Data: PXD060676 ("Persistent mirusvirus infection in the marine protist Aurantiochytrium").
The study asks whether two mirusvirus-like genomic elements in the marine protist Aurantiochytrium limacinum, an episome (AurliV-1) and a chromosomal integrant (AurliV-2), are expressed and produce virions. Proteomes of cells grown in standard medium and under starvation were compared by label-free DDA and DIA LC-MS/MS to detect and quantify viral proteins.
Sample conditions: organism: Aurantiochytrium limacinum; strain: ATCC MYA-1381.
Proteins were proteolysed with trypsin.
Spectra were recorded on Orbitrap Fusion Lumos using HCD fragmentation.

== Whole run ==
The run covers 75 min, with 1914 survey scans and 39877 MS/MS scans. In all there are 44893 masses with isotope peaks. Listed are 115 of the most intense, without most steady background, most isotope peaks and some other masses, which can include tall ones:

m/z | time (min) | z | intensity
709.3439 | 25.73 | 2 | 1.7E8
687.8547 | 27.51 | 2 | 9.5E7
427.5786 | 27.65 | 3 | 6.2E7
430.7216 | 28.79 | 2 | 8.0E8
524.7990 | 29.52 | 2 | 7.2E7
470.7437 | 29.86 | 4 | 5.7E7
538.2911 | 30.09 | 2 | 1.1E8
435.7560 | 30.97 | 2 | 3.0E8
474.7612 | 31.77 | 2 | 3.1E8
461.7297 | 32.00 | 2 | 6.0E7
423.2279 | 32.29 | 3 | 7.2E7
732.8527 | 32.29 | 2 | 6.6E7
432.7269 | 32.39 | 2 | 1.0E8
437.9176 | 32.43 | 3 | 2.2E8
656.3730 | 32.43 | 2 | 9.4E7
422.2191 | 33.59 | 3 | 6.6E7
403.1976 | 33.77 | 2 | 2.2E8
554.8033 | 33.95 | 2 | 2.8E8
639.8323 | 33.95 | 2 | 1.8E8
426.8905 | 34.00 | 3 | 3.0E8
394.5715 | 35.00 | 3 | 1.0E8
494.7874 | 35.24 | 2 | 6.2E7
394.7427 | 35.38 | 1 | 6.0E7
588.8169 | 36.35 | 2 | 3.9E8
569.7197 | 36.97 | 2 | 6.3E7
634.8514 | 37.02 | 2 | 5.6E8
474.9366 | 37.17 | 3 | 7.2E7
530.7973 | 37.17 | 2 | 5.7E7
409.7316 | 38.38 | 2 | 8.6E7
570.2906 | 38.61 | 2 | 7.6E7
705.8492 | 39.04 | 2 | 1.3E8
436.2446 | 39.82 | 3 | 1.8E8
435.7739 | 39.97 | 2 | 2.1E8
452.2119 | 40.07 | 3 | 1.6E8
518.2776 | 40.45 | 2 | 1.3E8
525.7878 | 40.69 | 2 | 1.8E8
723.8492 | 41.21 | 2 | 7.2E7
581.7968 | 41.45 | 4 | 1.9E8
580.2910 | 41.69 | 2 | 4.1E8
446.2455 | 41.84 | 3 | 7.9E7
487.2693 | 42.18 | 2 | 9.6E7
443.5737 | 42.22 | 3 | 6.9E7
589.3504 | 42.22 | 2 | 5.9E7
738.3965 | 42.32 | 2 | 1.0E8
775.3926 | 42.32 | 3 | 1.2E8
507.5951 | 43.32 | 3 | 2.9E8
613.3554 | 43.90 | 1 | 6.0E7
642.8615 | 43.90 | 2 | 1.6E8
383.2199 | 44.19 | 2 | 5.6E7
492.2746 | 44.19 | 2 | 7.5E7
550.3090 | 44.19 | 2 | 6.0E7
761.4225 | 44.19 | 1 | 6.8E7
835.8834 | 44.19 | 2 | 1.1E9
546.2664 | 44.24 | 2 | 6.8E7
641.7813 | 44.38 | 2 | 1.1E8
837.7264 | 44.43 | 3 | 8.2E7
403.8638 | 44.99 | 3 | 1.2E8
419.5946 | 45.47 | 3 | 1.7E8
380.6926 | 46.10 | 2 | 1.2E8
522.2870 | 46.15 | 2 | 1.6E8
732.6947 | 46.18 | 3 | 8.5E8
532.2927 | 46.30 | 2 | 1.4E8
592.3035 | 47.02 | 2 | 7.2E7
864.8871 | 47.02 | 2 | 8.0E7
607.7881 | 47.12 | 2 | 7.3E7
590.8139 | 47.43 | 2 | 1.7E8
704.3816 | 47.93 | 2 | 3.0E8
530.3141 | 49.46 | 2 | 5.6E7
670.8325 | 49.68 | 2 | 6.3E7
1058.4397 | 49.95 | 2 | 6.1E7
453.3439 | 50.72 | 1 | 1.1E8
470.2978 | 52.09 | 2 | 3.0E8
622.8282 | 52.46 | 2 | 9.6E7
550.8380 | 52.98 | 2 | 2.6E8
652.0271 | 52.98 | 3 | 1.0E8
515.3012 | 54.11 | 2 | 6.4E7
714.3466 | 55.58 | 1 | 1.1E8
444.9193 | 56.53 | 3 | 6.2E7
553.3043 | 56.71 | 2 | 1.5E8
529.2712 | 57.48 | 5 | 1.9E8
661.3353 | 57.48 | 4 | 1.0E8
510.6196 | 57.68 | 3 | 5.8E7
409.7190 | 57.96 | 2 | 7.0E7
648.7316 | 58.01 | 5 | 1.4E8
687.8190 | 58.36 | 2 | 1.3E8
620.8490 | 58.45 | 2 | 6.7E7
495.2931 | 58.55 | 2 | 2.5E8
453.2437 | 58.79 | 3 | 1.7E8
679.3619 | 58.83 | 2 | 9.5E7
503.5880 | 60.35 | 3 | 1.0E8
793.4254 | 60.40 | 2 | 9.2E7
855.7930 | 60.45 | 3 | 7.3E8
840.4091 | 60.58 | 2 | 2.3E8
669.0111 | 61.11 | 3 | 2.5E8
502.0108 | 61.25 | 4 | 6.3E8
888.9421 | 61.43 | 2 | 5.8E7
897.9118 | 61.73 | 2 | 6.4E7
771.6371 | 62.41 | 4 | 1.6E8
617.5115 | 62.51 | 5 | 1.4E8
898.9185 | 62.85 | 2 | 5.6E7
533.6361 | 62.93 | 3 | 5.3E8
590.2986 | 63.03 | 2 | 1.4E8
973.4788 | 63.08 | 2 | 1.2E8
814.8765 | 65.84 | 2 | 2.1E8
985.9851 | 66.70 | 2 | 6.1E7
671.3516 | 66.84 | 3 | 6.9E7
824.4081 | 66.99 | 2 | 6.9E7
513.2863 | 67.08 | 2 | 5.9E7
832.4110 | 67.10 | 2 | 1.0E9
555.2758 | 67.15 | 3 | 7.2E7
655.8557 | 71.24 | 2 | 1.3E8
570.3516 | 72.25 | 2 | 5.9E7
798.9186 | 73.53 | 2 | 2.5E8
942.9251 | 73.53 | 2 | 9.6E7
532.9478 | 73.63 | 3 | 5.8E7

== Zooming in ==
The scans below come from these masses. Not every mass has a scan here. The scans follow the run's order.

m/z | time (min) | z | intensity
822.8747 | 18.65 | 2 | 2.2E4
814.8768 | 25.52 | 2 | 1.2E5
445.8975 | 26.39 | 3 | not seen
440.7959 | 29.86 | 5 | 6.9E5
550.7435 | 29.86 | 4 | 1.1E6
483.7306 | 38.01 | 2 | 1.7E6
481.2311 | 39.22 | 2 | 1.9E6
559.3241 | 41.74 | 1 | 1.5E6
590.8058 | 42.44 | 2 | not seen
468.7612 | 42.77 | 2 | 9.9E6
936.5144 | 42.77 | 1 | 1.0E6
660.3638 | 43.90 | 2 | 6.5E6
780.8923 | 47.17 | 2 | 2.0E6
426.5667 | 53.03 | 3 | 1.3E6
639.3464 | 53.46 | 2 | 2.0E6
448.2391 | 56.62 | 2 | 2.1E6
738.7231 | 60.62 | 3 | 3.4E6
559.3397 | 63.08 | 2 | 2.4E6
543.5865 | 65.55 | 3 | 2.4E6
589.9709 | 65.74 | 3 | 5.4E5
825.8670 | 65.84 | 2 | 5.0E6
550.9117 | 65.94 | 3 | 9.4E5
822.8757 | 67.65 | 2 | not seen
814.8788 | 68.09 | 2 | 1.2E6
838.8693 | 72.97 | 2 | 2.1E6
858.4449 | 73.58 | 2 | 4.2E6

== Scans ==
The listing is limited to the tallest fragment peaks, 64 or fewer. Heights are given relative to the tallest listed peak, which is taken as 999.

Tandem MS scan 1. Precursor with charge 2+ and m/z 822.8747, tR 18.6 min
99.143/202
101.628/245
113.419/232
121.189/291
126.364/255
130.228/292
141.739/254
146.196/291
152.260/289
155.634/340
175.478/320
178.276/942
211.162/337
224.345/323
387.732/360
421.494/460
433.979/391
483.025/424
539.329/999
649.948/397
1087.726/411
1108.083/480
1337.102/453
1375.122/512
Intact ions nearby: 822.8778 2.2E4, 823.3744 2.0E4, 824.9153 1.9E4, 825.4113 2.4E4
Marked peaks: 539.329 -> y_5
Leading candidate: M(+15.99)CVESFTEYPPLGR
Confidence: low, 60%
Competing matches: none

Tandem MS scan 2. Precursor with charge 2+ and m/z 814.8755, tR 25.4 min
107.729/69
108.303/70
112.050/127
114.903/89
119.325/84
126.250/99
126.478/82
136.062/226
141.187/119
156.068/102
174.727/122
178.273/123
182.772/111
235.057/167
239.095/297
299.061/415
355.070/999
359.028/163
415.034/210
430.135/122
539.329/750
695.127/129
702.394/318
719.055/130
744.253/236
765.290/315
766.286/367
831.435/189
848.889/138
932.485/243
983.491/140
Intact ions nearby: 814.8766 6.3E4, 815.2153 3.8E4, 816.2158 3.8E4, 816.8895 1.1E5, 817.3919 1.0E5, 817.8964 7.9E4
Marked peaks: 539.329 -> y_5, 702.394 -> y_6 +Y, 831.435 -> y_7 +E, 932.485 -> y_8 +T, 235.057 -> b_2 +MC
Leading candidate: MCVESFTEYPPLGR
Confidence: high, 90%
Competing matches: none

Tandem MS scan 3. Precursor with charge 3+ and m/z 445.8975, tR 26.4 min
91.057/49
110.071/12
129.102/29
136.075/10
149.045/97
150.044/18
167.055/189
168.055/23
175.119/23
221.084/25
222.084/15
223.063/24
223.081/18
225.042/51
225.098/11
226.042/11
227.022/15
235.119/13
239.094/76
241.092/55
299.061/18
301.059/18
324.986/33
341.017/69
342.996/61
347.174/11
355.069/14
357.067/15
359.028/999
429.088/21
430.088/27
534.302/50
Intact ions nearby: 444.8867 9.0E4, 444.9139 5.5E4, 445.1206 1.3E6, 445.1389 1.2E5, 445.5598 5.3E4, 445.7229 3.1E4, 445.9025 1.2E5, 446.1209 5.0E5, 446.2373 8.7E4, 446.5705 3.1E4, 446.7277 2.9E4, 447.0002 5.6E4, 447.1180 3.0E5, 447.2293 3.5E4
Marked peaks: 175.119 -> y_1 +R, 534.302 -> y_4 +PYV, 110.071 -> imm. H, 136.075 -> imm. Y
Leading candidate: GSPHSHAKPYVR
Confidence: very low, 35%
Competing matches: none

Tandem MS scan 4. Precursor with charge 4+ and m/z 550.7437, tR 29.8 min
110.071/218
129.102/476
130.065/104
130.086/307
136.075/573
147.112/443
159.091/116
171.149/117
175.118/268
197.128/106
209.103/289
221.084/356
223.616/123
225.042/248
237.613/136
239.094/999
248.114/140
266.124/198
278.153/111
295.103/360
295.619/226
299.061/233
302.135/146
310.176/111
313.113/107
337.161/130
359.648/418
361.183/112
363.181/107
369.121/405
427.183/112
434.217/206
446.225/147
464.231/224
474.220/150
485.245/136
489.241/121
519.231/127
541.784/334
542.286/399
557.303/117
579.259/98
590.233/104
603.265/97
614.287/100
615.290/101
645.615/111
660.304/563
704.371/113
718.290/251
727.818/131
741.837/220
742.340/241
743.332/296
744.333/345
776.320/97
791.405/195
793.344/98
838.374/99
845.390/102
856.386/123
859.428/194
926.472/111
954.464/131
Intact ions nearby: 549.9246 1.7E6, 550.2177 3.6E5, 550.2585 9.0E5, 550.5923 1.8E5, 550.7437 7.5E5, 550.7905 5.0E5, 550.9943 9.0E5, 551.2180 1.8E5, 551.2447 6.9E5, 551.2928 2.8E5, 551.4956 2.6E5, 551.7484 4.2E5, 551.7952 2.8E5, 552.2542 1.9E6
Marked peaks: 147.112 -> y_1 +K, 278.153 -> y_2 +M, 464.231 -> y_3 +W, 660.304 -> y_10^2, 741.837 -> y_11^2 +Y, 645.615 -> y_15^3, 266.124 -> b_3 +GAH, 337.161 -> b_4 +A, 474.220 -> b_5 +H, 237.613 -> b_5^2, 603.265 -> b_6 +E, 302.135 -> b_6^2, 718.290 -> b_7 +D, 359.648 -> b_7^2, 129.102 -> y_1-18, 130.086 -> y_1-17, 248.114 -> b_3-18, 446.225 -> a_5, 110.071 -> imm. H, 136.075 -> imm. Y, 159.091 -> imm. W, 742.340 -> y_11^2 iso1
Leading candidate: GAHAHEDYPDRN(+0.98)DKEWMK
Confidence: high, 90%
Competing matches: none

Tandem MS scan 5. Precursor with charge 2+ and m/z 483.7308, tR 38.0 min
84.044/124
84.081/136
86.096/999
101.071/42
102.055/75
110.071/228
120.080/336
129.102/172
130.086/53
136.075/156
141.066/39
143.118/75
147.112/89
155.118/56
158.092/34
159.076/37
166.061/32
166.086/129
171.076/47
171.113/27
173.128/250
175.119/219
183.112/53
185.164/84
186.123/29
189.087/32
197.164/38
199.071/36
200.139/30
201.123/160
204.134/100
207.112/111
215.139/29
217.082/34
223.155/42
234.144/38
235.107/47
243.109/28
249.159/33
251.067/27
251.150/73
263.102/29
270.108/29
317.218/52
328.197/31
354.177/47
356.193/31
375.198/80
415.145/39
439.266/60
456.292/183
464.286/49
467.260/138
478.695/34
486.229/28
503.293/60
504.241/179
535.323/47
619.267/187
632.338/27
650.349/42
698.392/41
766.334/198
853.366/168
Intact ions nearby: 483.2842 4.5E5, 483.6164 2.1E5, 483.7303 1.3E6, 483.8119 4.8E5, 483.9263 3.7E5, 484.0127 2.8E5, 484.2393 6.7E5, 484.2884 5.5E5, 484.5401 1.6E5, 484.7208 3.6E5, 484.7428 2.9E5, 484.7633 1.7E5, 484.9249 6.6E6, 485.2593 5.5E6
Marked peaks: 175.119 -> y_1 +R, 375.198 -> y_3 +AE, 504.241 -> y_4 +E, 619.267 -> y_5 +D, 766.334 -> y_6 +F, 201.123 -> b_2 +SL, 158.092 -> y_1-17, 486.229 -> y_4-18, 183.112 -> b_2-18, 173.128 -> a_2, 235.107 -> int(FD-28), 263.102 -> int(FD), 84.044 -> imm. E-18, 86.096 -> imm. L/I, 102.055 -> imm. E, 120.080 -> imm. F
Leading candidate: SLFDEAER
Confidence: very high, 98%
Competing matches: none

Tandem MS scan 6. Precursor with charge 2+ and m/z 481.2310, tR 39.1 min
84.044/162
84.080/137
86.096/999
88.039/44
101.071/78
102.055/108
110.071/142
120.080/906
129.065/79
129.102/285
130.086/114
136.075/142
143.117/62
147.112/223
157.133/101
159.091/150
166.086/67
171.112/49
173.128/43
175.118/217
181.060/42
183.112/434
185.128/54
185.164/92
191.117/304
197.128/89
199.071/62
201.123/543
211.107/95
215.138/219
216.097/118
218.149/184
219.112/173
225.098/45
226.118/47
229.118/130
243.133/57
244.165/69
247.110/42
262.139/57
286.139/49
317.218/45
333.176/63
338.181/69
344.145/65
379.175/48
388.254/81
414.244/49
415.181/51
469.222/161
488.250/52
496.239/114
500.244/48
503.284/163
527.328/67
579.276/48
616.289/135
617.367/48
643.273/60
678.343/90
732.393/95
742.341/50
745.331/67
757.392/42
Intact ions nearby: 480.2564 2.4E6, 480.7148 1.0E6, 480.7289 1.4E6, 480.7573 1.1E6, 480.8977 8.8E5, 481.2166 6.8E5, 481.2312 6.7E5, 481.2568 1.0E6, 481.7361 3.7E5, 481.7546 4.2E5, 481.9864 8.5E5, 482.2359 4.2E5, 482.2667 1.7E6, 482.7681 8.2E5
Marked peaks: 147.112 -> y_1 +K, 262.139 -> y_2 +D, 333.176 -> y_3 +A, 496.239 -> y_4 +Y, 643.273 -> y_5 +M(+15.99), 742.341 -> y_6 +V, 219.112 -> b_2 +FA, 129.102 -> y_1-18, 130.086 -> y_1-17, 579.276 -> y_5-64, 678.343 -> y_6-64, 191.117 -> a_2, 84.080 -> imm. K-17, 88.039 -> imm. D, 120.080 -> imm. F, 136.075 -> imm. Y
Leading candidate: FAVM(+15.99)YADK selected as M+1
Confidence: high, 95%
Competing matches: none

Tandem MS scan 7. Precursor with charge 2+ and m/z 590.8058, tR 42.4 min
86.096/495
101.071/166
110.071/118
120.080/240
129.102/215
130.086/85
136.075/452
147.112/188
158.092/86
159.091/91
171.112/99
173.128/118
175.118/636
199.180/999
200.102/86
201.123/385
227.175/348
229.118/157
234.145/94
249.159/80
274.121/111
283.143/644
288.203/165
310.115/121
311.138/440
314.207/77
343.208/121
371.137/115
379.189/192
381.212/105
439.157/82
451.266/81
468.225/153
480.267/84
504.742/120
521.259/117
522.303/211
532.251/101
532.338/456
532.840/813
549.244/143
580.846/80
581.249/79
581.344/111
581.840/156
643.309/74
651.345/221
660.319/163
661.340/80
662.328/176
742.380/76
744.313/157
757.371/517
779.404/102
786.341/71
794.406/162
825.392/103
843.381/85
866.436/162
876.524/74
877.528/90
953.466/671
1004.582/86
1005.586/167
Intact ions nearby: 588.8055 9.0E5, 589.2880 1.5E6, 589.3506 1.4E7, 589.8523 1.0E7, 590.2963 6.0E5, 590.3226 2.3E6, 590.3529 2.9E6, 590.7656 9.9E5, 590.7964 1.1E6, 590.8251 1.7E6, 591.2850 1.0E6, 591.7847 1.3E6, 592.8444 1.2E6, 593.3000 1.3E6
Marked peaks: 175.118 -> y_1 +R, 343.208 -> y_3 +PA, 480.267 -> y_4 +H, 794.406 -> y_7 +GAW, 171.112 -> b_2 +VA, 274.121 -> b_3 +C, 158.092 -> y_1-17, 86.096 -> imm. L/I, 110.071 -> imm. H, 159.091 -> imm. W
Leading candidate: VACIGAWHPAR
Confidence: moderate, 80%
Competing matches: LIEYLMENR - very low, 5%
The fragments do not clearly separate these candidates.

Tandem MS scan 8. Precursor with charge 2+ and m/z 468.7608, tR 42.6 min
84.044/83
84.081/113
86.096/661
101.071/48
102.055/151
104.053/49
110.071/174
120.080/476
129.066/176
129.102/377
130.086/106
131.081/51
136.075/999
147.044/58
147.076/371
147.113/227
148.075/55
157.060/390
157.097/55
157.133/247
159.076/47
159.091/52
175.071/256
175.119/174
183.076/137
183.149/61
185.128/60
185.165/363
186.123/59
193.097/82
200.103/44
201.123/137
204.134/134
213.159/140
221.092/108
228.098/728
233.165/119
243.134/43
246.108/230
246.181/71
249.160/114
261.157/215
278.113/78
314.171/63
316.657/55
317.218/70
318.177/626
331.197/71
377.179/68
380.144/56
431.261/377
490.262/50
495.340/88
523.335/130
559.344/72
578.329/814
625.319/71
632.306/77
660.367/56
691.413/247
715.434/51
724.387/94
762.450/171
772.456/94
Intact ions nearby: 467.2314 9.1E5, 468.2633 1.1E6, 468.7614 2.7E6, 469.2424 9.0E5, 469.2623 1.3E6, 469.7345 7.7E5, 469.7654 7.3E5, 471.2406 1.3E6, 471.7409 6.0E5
Marked peaks: 147.113 -> y_1 +K, 246.181 -> y_2 +V, 317.218 -> y_3 +A, 559.344 -> y_5 +LE, 715.434 -> y_7 +GV, 772.456 -> y_8 +G, 221.092 -> b_2 +YG, 278.113 -> b_3 +G, 377.179 -> b_4 +V, 490.262 -> b_5 +L, 129.102 -> y_1-18, 130.086 -> y_1-17, 193.097 -> a_2, 314.171 -> int(LEA), 84.044 -> imm. E-18, 84.081 -> imm. K-17, 86.096 -> imm. L/I, 102.055 -> imm. E, 136.075 -> imm. Y
Leading candidate: YGGVLEAVK selected as M+1
Confidence: high, 90%
Competing matches: none

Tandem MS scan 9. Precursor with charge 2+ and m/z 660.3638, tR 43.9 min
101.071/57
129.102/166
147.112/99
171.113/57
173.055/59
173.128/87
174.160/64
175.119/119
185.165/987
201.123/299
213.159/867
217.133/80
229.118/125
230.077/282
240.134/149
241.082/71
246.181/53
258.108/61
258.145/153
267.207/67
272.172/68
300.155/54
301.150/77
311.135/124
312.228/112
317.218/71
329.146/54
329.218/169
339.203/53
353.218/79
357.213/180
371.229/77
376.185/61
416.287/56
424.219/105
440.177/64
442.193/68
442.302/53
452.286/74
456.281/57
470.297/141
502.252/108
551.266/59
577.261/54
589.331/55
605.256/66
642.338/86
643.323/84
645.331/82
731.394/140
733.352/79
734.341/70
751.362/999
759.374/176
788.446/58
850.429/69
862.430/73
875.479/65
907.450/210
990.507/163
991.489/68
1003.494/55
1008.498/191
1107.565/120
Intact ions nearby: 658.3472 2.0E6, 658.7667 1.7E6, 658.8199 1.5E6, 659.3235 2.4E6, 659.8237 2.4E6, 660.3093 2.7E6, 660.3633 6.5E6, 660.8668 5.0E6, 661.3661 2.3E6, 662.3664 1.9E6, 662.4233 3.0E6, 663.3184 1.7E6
Marked peaks: 147.112 -> y_1 +K, 424.219 -> y_3 +NY, 751.362 -> y_6 +PSE(+14.02), 376.185 -> y_6^2, 850.429 -> y_7 +V, 907.450 -> y_8 +G, 1008.498 -> y_9 +T, 1107.565 -> y_10 +V, 213.159 -> b_2 +VI, 312.228 -> b_3 +V, 470.297 -> b_5 +TG, 129.102 -> y_1-18, 733.352 -> y_6-18, 734.341 -> y_6-17, 452.286 -> b_5-18, 185.165 -> a_2, 442.302 -> a_5, 173.128 -> int(VT-28), 201.123 -> int(VT), 240.134 -> int(VTG-18), 258.108 -> int(E(+14.02)N), 258.145 -> int(VTG), 357.213 -> int(VTGV), 371.229 -> int(IVTG), 442.193 -> int(PSE(+14.02)N), 605.256 -> int(PSE(+14.02)NY)
Leading candidate: VIVTGVPSE(+14.02)NYK
Confidence: high, 85%
Competing matches: none

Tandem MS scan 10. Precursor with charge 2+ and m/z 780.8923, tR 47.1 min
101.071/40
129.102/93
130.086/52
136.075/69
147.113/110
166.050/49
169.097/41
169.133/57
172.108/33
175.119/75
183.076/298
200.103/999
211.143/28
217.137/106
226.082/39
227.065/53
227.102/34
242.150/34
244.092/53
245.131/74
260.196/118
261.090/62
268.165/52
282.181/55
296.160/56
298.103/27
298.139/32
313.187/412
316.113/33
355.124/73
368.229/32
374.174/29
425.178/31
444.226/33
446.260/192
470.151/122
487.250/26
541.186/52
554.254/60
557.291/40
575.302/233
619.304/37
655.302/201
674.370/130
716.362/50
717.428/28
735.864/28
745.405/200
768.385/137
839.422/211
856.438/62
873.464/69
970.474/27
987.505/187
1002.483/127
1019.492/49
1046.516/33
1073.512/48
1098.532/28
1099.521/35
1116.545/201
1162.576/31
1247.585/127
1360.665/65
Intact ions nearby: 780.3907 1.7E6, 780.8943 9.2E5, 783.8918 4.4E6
Marked peaks: 147.113 -> y_1 +K, 260.196 -> y_2 +L, 446.260 -> y_4 +GE, 575.302 -> y_5 +E, 674.370 -> y_6 +V, 745.405 -> y_7 +A, 873.464 -> y_8 +Q, 987.505 -> y_9 +N, 1116.545 -> y_10 +E, 1247.585 -> y_11 +M, 1360.665 -> y_12 +L, 200.103 -> b_2 +AQ, 313.187 -> b_3 +L, 444.226 -> b_4 +M, 129.102 -> y_1-18, 130.086 -> y_1-17, 557.291 -> y_5-18, 856.438 -> y_8-17, 970.474 -> y_9-17, 1098.532 -> y_10-18, 1099.521 -> y_10-17, 735.864 -> y_13-18^2, 183.076 -> b_2-17, 296.160 -> b_3-17, 172.108 -> a_2, 217.137 -> int(LM-28), 226.082 -> int(EN-18), 242.150 -> int(QL), 244.092 -> int(EN), 245.131 -> int(LM), 261.090 -> int(ME), 298.103 -> int(EGE-18), 316.113 -> int(EGE), 374.174 -> int(LME), 101.071 -> imm. Q
Leading candidate: AQLMENQAVEGELK selected as M+1
Confidence: very high, 99%
Competing matches: none

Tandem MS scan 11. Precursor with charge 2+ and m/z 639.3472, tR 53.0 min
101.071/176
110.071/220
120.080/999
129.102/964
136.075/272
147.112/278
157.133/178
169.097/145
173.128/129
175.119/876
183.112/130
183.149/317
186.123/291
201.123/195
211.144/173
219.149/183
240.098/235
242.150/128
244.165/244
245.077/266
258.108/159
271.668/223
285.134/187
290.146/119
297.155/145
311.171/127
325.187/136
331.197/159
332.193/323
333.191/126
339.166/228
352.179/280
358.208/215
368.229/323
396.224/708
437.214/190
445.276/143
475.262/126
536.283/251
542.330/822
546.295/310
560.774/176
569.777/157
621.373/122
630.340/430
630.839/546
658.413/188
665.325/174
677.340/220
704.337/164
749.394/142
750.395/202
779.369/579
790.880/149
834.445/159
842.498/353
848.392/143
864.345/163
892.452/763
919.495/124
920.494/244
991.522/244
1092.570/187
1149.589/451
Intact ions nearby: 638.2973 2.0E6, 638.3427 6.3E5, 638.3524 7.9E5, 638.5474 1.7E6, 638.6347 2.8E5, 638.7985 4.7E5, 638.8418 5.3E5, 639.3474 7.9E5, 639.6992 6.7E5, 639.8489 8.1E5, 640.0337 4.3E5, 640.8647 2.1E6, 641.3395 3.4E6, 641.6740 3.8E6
Marked peaks: 175.119 -> y_1 +R, 290.146 -> y_2 +D, 437.214 -> y_3 +F, 536.283 -> y_4 +V, 665.325 -> y_5 +E, 779.369 -> y_6 +N, 892.452 -> y_7 +L, 991.522 -> y_8 +V, 1092.570 -> y_9 +T, 1149.589 -> y_10 +G, 186.123 -> b_2 +KG, 169.097 -> b_2-17, 368.229 -> b_4-18, 630.340 -> precursor-18^2, 630.839 -> precursor-17^2, 120.080 -> imm. F
Leading candidate: KGTVLNEVFDR
Confidence: very high, 99%
Competing matches: none

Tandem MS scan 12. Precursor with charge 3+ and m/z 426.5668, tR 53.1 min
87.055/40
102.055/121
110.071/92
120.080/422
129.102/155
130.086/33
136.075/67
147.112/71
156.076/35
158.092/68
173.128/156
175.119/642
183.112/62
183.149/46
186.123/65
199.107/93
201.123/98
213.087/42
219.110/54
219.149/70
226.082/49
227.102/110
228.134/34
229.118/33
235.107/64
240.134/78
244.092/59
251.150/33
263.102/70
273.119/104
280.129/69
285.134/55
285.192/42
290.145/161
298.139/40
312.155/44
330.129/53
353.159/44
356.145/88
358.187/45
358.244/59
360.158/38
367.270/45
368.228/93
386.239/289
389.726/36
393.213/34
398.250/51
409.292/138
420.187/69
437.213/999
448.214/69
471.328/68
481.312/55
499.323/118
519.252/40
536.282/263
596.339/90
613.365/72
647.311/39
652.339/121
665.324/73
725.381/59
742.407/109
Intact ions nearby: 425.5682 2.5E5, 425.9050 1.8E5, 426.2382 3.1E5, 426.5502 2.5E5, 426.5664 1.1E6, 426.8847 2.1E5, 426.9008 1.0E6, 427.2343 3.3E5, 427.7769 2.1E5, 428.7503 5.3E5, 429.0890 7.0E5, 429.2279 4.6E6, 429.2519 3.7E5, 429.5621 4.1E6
Same neutral mass as scan 11, at another charge and at about the same time. Shared peaks include scan 11's b_2, y_1, y_2, y_3, y_4 and y_5.
Marked peaks: 175.119 -> y_1 +R, 290.145 -> y_2 +D, 437.213 -> y_3 +F, 219.110 -> y_3^2, 536.282 -> y_4 +V, 665.324 -> y_5 +E, 186.123 -> b_2 +KG, 386.239 -> b_4 +TV, 499.323 -> b_5 +L, 613.365 -> b_6 +N, 742.407 -> b_7 +E, 158.092 -> y_1-17, 273.119 -> y_2-17, 420.187 -> y_3-17, 519.252 -> y_4-17, 647.311 -> y_5-18, 368.228 -> b_4-18, 481.312 -> b_5-18, 596.339 -> b_6-17, 725.381 -> b_7-17, 358.244 -> a_4, 471.328 -> a_5, 173.128 -> int(TV-28), 183.112 -> int(TV-18), 201.123 -> int(TV), 226.082 -> int(NE-18), 228.134 -> int(LN), 229.118 -> int(EV), 235.107 -> int(FD-28), 244.092 -> int(NE), 263.102 -> int(FD), 87.055 -> imm. N, 102.055 -> imm. E, 120.080 -> imm. F
Leading candidate: KGTVLNEVFDR
Confidence: very high, 98%
Competing matches: none

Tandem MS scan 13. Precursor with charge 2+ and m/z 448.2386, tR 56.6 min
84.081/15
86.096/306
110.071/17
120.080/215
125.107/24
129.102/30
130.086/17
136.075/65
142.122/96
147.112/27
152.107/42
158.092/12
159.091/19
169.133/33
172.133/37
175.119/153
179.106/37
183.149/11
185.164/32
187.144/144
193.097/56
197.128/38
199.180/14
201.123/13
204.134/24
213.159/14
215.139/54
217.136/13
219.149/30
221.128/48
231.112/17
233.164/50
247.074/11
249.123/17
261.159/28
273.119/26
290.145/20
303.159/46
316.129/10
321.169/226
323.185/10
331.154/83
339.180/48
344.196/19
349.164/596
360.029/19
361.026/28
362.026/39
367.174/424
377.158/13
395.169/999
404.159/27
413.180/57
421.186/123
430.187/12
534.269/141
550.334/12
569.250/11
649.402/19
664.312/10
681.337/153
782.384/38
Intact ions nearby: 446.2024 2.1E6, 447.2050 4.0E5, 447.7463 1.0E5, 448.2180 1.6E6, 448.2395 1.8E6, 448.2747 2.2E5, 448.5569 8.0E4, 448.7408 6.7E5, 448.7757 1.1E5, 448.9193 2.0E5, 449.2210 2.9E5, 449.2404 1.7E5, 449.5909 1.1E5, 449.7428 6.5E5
Marked peaks: 175.119 -> y_1 +R, 290.145 -> y_2 +D, 421.186 -> y_3 +M, 534.269 -> y_4 +L, 681.337 -> y_5 +F, 782.384 -> y_6 +T, 215.139 -> b_2 +LT, 158.092 -> y_1-17, 273.119 -> y_2-17, 404.159 -> y_3-17, 664.312 -> y_5-17, 197.128 -> b_2-18, 344.196 -> b_3-18, 187.144 -> a_2, 86.096 -> imm. L/I, 120.080 -> imm. F
Leading candidate: LTFLMDR
Confidence: very high, 99%
Competing matches: none

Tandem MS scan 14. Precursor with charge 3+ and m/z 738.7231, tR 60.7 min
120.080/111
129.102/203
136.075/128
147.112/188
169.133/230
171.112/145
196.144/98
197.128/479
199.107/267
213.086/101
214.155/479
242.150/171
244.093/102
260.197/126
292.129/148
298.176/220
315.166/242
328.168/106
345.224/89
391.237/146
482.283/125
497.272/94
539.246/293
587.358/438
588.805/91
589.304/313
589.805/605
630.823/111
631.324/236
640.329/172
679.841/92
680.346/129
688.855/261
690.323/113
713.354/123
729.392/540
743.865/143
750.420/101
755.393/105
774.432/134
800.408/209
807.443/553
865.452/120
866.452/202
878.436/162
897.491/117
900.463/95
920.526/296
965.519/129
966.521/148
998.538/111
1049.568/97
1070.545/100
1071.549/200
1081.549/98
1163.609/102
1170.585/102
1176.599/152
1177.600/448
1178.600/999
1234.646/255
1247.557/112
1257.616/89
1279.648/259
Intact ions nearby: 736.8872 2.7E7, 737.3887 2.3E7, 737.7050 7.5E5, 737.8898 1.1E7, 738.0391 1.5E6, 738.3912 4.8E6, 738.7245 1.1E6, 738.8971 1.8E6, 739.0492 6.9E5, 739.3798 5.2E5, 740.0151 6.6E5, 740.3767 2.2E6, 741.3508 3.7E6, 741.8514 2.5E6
Marked peaks: 345.224 -> y_3 +GLR, 482.283 -> y_4 +H, 897.491 -> y_9, 998.538 -> y_10 +T, 1170.585 -> y_12 +GD, 1257.616 -> y_13 +S, 679.841 -> y_14^2 +T, 743.865 -> y_16^2 +GA, 800.408 -> y_17^2 +L, 900.463 -> y_19^2 +TV, 315.166 -> b_3 +NSL, 497.272 -> b_5-18, 680.346 -> y_14^2 iso1
Leading candidate: NSLVTVLGATSGDTGSSAIHGLR selected as M+1
Confidence: high, 90%
Competing matches: none

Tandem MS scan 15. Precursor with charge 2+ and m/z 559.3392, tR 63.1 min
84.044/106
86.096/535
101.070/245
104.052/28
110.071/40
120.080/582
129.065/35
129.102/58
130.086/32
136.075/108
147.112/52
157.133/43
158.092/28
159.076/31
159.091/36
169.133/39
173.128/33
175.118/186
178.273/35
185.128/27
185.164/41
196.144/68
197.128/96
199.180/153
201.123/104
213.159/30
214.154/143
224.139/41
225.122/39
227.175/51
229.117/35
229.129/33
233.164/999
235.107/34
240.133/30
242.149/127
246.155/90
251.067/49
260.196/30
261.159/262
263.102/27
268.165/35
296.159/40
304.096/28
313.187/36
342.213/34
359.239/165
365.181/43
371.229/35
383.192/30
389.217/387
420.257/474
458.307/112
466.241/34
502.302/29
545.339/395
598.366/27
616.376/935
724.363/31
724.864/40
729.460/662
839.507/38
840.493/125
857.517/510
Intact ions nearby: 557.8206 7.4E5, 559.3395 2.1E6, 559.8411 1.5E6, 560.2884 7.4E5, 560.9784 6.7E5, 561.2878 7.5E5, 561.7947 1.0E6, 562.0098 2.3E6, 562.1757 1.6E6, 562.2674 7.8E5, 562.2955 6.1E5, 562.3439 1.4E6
Marked peaks: 175.118 -> y_1 +R, 246.155 -> y_2 +A, 359.239 -> y_3 +I, 458.307 -> y_4 +V, 545.339 -> y_5 +S, 616.376 -> y_6 +A, 729.460 -> y_7 +I, 857.517 -> y_8 +Q, 261.159 -> b_2 +FI, 389.217 -> b_3 +Q, 502.302 -> b_4 +I, 158.092 -> y_1-17, 229.129 -> y_2-17, 342.213 -> y_3-17, 598.366 -> y_6-18, 839.507 -> y_8-18, 840.493 -> y_8-17, 420.257 -> y_8-18^2, 233.164 -> a_2, 157.133 -> int(IA-28), 159.076 -> int(AS), 185.128 -> int(IA), 185.164 -> int(VI-28), 213.159 -> int(VI), 214.154 -> int(IQ-28), 242.149 -> int(IQ), 313.187 -> int(QIA), 371.229 -> int(IASV), 84.044 -> imm. Q-17, 86.096 -> imm. L/I, 101.070 -> imm. Q, 120.080 -> imm. F
Leading candidate: FIQIASVIAR
Confidence: very high, 99%
Competing matches: none

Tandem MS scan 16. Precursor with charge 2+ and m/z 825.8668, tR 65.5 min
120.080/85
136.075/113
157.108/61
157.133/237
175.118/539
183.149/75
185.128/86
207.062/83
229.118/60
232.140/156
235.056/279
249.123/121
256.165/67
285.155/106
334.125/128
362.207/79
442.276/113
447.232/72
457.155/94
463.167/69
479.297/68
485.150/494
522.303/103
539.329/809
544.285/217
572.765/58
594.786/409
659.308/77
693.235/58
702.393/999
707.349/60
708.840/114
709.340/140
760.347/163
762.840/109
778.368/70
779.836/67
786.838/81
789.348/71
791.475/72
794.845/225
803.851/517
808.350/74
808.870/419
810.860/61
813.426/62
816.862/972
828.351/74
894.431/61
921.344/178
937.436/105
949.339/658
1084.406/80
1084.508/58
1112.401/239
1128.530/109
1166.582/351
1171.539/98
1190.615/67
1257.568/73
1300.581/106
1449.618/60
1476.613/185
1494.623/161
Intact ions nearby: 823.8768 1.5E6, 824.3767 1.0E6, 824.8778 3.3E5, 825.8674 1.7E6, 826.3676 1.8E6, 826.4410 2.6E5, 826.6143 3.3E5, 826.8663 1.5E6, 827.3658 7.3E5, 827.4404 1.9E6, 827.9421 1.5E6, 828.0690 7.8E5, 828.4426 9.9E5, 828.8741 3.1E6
Against scan 2, this peptide measures about 21.98 Da heavier. Shared peaks include scan 2's b_2, y_5 and y_6.
Marked peaks: 175.118 -> y_1 +R, 232.140 -> y_2 +G, 442.276 -> y_4 +PL, 539.329 -> y_5 +P, 702.393 -> y_6 +Y, 1166.582 -> y_10, 659.308 -> y_11^2 +E(+21.98), 708.840 -> y_12^2 +V, 760.347 -> y_13^2 +C, 235.056 -> b_2 +MC, 334.125 -> b_3 +V, 485.150 -> b_4 +E(+21.98), 949.339 -> b_8, 1112.401 -> b_9 +Y, 1476.613 -> b_13, 157.108 -> y_1-18, 522.303 -> y_5-17, 813.426 -> y_7-18, 1300.581 -> y_11-17, 207.062 -> a_2, 457.155 -> a_4, 921.344 -> a_8, 1084.406 -> a_9, 816.862 -> precursor-18^2, 249.123 -> int(FT), 120.080 -> imm. F, 136.075 -> imm. Y, 709.340 -> y_12^2 iso1
Leading candidate: MCVESFTEYPPLGR and a sodium ion in place of a proton (+21.982 Da), position not fixed by the fragments
Confidence: high, 90%
Competing matches: none

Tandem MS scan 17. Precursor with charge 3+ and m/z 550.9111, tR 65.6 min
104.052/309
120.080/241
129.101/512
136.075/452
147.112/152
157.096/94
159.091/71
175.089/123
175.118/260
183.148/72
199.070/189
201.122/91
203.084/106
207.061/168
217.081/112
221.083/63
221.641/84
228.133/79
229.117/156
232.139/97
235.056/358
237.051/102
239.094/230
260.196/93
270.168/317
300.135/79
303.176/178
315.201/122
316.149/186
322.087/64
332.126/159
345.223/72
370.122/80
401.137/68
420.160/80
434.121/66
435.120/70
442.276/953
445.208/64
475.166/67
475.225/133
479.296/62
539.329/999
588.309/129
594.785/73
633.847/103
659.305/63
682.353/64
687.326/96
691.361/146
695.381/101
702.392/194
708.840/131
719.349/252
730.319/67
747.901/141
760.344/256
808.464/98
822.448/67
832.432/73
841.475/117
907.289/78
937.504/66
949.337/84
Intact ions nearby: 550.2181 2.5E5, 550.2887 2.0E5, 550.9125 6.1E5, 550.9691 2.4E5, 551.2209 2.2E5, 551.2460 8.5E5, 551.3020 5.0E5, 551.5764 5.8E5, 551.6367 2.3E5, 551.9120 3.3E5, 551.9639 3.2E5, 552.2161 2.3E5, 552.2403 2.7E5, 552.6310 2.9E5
The same neutral mass as scan 16, in a different charge state and at about the same time. A modification may sit on another residue here, which would move the fragments between the two sites. Shared peaks include that scan's y_1, y_2, y_4, y_5, y_6, y_11^2, y_12^2 and y_13^2.
Marked peaks: 175.118 -> y_1 +R, 232.139 -> y_2 +G, 345.223 -> y_3 +L, 442.276 -> y_4 +P, 221.641 -> y_4^2, 539.329 -> y_5 +P, 270.168 -> y_5^2, 702.392 -> y_6 +Y, 594.785 -> y_10^2, 659.305 -> y_11^2 +E, 708.840 -> y_12^2 +V, 760.344 -> y_13^2 +C, 235.056 -> b_2 +MC, 949.337 -> b_8, 207.061 -> a_2, 175.089 -> int(CV-28), 199.070 -> int(ES-18), 201.122 -> int(VE-28), 203.084 -> int(CV), 217.081 -> int(ES), 229.117 -> int(VE), 316.149 -> int(VES), 332.126 -> int(CVE), 104.052 -> imm. M, 120.080 -> imm. F, 136.075 -> imm. Y
Leading candidate: MCVESFTEYPPLGR, carrying a sodium ion in place of a proton (+21.982 Da) at an undetermined site
Confidence: high, 90%
Competing matches: none

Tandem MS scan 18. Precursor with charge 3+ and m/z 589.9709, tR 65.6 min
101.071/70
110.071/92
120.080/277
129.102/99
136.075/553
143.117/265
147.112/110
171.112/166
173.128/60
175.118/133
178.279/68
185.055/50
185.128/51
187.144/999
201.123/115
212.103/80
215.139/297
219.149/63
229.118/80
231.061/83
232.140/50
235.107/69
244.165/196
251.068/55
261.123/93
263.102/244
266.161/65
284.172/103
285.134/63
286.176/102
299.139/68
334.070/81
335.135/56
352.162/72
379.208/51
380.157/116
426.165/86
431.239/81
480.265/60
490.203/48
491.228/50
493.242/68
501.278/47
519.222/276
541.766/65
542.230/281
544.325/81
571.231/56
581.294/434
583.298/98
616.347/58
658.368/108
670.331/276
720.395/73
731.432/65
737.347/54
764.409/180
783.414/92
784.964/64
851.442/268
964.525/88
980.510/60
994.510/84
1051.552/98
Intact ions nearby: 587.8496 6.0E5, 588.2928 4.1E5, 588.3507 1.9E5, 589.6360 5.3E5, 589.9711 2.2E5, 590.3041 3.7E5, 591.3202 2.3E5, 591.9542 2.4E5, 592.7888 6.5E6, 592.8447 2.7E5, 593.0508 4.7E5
Marked peaks: 147.112 -> y_1 +K, 284.172 -> y_2 +H, 431.239 -> y_3 +F, 544.325 -> y_4 +L, 764.409 -> y_6 +GY, 851.442 -> y_7 +S, 964.525 -> y_8 +L, 1051.552 -> y_9 +S, 215.139 -> b_2 +TL, 286.176 -> b_3 +A, 129.102 -> y_1-18, 266.161 -> y_2-18, 187.144 -> a_2, 110.071 -> imm. H, 120.080 -> imm. F, 136.075 -> imm. Y
Leading candidate: TLAVEDSSLSGYLFHK selected as M+1
Confidence: very high, 99%
Competing matches: none

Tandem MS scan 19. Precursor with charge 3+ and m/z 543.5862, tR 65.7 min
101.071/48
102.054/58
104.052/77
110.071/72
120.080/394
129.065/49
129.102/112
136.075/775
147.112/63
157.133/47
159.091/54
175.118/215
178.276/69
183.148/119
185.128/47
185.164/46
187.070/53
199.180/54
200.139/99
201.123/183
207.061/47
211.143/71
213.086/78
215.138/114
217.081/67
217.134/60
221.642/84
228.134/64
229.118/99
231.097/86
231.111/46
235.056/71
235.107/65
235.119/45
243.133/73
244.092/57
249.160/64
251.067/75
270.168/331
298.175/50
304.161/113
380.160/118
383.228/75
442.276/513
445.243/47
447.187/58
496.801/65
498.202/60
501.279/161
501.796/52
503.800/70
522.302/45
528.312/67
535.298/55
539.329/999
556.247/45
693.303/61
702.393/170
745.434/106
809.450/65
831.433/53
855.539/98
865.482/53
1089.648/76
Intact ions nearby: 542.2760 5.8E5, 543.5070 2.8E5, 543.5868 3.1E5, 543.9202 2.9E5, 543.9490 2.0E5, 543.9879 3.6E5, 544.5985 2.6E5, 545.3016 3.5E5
The same neutral mass as scan 2, at another charge, but 40 min later. Shared peaks include that scan's b_2, y_5, y_6 and y_7.
Marked peaks: 175.118 -> y_1 +R, 442.276 -> y_4 +PLG, 221.642 -> y_4^2, 539.329 -> y_5 +P, 270.168 -> y_5^2, 702.393 -> y_6 +Y, 831.433 -> y_7 +E, 235.056 -> b_2 +MC, 522.302 -> y_5-17, 207.061 -> a_2, 183.148 -> int(PL-28), 201.123 -> int(VE-28), 211.143 -> int(PL), 213.086 -> int(TE-18), 217.081 -> int(ES), 229.118 -> int(VE), 231.097 -> int(TE), 235.107 -> int(SF), 102.054 -> imm. E, 104.052 -> imm. M, 120.080 -> imm. F, 136.075 -> imm. Y
Leading candidate: MCVESFTEYPPLGR
Confidence: high, 90%
Competing matches: none

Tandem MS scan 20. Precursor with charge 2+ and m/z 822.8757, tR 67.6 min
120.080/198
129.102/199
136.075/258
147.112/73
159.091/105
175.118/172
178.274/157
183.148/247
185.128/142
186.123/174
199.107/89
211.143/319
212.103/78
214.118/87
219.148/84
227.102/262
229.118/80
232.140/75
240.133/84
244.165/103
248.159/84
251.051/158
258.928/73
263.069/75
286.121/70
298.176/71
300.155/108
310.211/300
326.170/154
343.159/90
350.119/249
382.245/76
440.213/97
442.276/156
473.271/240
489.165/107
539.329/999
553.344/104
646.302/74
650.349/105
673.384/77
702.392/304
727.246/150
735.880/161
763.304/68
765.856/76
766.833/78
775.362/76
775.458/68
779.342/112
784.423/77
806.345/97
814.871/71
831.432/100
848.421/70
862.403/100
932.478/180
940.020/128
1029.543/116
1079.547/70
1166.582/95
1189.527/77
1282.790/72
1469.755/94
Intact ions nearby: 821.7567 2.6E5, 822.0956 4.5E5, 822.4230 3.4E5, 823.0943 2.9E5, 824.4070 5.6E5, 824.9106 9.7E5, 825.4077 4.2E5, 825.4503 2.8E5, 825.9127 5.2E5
Against scan 19, this peptide measures about 16.00 Da heavier. Recurring here: that scan's y_1, y_4, y_5, y_6 and y_7. Moved by the same mass: scan 19's b_2 to 251.051.
Marked peaks: 175.118 -> y_1 +R, 232.140 -> y_2 +G, 442.276 -> y_4 +PL, 539.329 -> y_5 +P, 702.392 -> y_6 +Y, 831.432 -> y_7 +E, 932.478 -> y_8 +T, 1079.547 -> y_9 +F, 1166.582 -> y_10 +S, 251.051 -> b_2 +M(+15.99)C, 350.119 -> b_3 +V, 286.121 -> b_3-64, 120.080 -> imm. F, 136.075 -> imm. Y
Leading candidate: M(+15.99)CVESFTEYPPLGR
Confidence: very high, 99%
Competing matches: none

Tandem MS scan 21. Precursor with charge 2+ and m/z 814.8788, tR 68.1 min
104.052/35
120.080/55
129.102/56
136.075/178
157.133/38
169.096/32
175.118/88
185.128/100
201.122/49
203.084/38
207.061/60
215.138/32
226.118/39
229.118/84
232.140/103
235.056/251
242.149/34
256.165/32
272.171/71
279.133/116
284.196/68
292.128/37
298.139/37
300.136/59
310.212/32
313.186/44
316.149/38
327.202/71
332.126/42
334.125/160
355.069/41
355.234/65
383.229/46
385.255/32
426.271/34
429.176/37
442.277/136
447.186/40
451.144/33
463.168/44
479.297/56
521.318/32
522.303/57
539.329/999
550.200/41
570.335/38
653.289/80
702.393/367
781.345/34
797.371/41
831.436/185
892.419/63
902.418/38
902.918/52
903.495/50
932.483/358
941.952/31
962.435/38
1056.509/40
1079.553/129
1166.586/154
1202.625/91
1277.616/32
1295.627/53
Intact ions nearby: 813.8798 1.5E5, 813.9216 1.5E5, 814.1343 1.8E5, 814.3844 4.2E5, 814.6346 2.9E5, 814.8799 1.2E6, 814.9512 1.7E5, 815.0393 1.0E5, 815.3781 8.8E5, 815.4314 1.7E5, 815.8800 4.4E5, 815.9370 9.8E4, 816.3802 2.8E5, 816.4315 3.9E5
The same neutral mass as scan 19, in a different charge state, but 2 min later. Shared peaks include that scan's b_2, y_1, y_4, y_5, y_6 and y_7.
Marked peaks: 175.118 -> y_1 +R, 232.140 -> y_2 +G, 442.277 -> y_4 +PL, 539.329 -> y_5 +P, 702.393 -> y_6 +Y, 831.436 -> y_7 +E, 932.483 -> y_8 +T, 1079.553 -> y_9 +F, 1166.586 -> y_10 +S, 1295.627 -> y_11 +E, 235.056 -> b_2 +MC, 334.125 -> b_3 +V, 463.168 -> b_4 +E, 550.200 -> b_5 +S, 522.303 -> y_5-17, 1277.616 -> y_11-18, 207.061 -> a_2, 201.122 -> int(VE-28), 203.084 -> int(CV), 229.118 -> int(VE), 298.139 -> int(VES-18), 316.149 -> int(VES), 332.126 -> int(CVE), 104.052 -> imm. M, 120.080 -> imm. F, 136.075 -> imm. Y
Leading candidate: MCVESFTEYPPLGR
Confidence: very high, 99%
Competing matches: none

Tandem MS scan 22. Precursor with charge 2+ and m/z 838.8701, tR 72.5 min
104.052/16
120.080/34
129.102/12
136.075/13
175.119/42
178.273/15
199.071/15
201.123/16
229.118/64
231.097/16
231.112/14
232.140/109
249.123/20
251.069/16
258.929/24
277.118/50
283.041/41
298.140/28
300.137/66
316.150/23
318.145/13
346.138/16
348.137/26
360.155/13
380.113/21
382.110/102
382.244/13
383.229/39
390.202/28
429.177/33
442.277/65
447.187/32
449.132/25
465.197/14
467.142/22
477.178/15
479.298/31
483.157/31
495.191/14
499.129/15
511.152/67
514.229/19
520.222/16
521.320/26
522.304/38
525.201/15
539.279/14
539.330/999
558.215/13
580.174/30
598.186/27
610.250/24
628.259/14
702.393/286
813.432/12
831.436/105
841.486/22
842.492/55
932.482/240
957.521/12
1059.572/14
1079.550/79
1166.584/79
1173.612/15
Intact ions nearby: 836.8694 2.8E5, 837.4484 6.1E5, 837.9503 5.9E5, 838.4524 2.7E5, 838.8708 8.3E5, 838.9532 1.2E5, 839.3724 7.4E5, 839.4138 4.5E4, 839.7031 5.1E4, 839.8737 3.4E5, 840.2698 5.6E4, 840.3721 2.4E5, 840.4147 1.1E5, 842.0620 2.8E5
Against scan 21, this peptide measures about 47.98 Da heavier. The peaks in common include that scan's y_2, y_4, y_5, y_6, y_7, y_8, y_9 and y_10. Moved by the same mass: scan 21's b_2 to 283.041, b_3 to 382.110, b_4 to 511.152, b_5 to 598.186.
Marked peaks: 175.119 -> y_1 +R, 232.140 -> y_2 +G, 442.277 -> y_4 +PL, 539.330 -> y_5 +P, 702.393 -> y_6 +Y, 831.436 -> y_7 +E, 932.482 -> y_8 +T, 1079.550 -> y_9 +F, 1166.584 -> y_10 +S, 283.041 -> b_2 +MC(+47.98), 382.110 -> b_3 +V, 511.152 -> b_4 +E, 598.186 -> b_5 +S, 522.304 -> y_5-17, 580.174 -> b_5-18, 483.157 -> a_4, 201.123 -> int(VE-28), 229.118 -> int(VE), 231.097 -> int(TE), 231.112 -> int(FT-18), 249.123 -> int(FT), 251.069 -> int(C(+47.98)V), 298.140 -> int(VES-18), 316.150 -> int(VES), 380.113 -> int(C(+47.98)VE), 465.197 -> int(ESFT), 467.142 -> int(C(+47.98)VES), 104.052 -> imm. M, 120.080 -> imm. F, 136.075 -> imm. Y
Leading candidate: MC(+47.98)VESFTEYPPLGR
Confidence: high, 90%
Competing matches: none

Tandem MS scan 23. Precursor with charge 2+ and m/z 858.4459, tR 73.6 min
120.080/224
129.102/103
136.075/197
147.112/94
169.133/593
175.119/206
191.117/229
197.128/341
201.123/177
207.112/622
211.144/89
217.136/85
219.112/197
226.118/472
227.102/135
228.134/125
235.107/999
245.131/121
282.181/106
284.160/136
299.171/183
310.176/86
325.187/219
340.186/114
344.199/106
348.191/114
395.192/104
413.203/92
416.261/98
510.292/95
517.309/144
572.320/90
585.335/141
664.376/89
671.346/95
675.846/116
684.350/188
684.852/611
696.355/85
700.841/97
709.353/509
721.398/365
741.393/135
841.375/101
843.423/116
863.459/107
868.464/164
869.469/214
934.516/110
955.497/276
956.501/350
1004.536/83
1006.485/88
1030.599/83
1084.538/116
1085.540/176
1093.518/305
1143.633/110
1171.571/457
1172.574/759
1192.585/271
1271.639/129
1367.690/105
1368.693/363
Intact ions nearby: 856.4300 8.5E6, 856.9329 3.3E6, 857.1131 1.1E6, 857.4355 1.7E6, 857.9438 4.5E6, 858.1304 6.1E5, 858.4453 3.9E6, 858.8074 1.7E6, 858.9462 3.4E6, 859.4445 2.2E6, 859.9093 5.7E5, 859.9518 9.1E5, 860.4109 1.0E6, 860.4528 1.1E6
Marked peaks: 175.119 -> y_1 +R, 416.261 -> y_4 +GAL, 517.309 -> y_5 +T, 664.376 -> y_6 +F, 721.398 -> y_7 +G, 868.464 -> y_8 +F, 955.497 -> y_9 +S, 1084.538 -> y_10 +E, 1171.571 -> y_11 +S, 1367.690 -> y_13 +PV, 684.350 -> y_13^2, 235.107 -> b_2 +AY, 348.191 -> b_3 +L, 207.112 -> a_2, 284.160 -> int(PVS), 413.203 -> int(PVSE), 120.080 -> imm. F, 136.075 -> imm. Y, 684.852 -> y_13^2 iso1, 869.469 -> y_8 iso1, 956.501 -> y_9 iso1, 1085.540 -> y_10 iso1, 1172.574 -> y_11 iso1, 1368.693 -> y_13 iso1
Leading candidate: AYLPVSESFGFTGALR selected as M+1
Confidence: very high, 99%
Competing matches: none

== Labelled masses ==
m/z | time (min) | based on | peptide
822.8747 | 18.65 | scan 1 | M(+15.99)CVESFTEYPPLGR (uncertain)
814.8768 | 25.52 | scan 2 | MCVESFTEYPPLGR
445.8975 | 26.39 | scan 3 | GSPHSHAKPYVR (only a guess)
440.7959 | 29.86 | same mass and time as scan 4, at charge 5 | GAHAHEDYPDRN(+0.98)DKEWMK
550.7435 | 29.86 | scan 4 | GAHAHEDYPDRN(+0.98)DKEWMK
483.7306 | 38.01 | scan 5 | SLFDEAER
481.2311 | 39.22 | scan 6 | FAVM(+15.99)YADK selected as M+1
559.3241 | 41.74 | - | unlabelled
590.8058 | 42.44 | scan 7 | VACIGAWHPAR (uncertain)
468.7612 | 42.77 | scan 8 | YGGVLEAVK selected as M+1
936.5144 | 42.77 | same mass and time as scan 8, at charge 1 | YGGVLEAVK selected as M+1
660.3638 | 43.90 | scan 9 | VIVTGVPSE(+14.02)NYK
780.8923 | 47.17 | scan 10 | AQLMENQAVEGELK selected as M+1
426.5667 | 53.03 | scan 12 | KGTVLNEVFDR
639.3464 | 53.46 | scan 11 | KGTVLNEVFDR
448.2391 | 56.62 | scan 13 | LTFLMDR
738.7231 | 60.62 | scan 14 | NSLVTVLGATSGDTGSSAIHGLR selected as M+1
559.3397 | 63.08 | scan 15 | FIQIASVIAR
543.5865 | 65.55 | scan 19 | MCVESFTEYPPLGR
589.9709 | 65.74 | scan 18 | TLAVEDSSLSGYLFHK selected as M+1
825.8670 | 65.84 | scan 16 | MCVESFTEYPPLGR, carrying a sodium ion in place of a proton (+21.982 Da) at an undetermined site
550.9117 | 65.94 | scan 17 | MCVESFTEYPPLGR + a sodium ion in place of a proton (+21.982 Da) (site open)
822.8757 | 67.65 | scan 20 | M(+15.99)CVESFTEYPPLGR
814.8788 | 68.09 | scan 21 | MCVESFTEYPPLGR
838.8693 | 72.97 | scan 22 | MC(+47.98)VESFTEYPPLGR
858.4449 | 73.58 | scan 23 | AYLPVSESFGFTGALR selected as M+1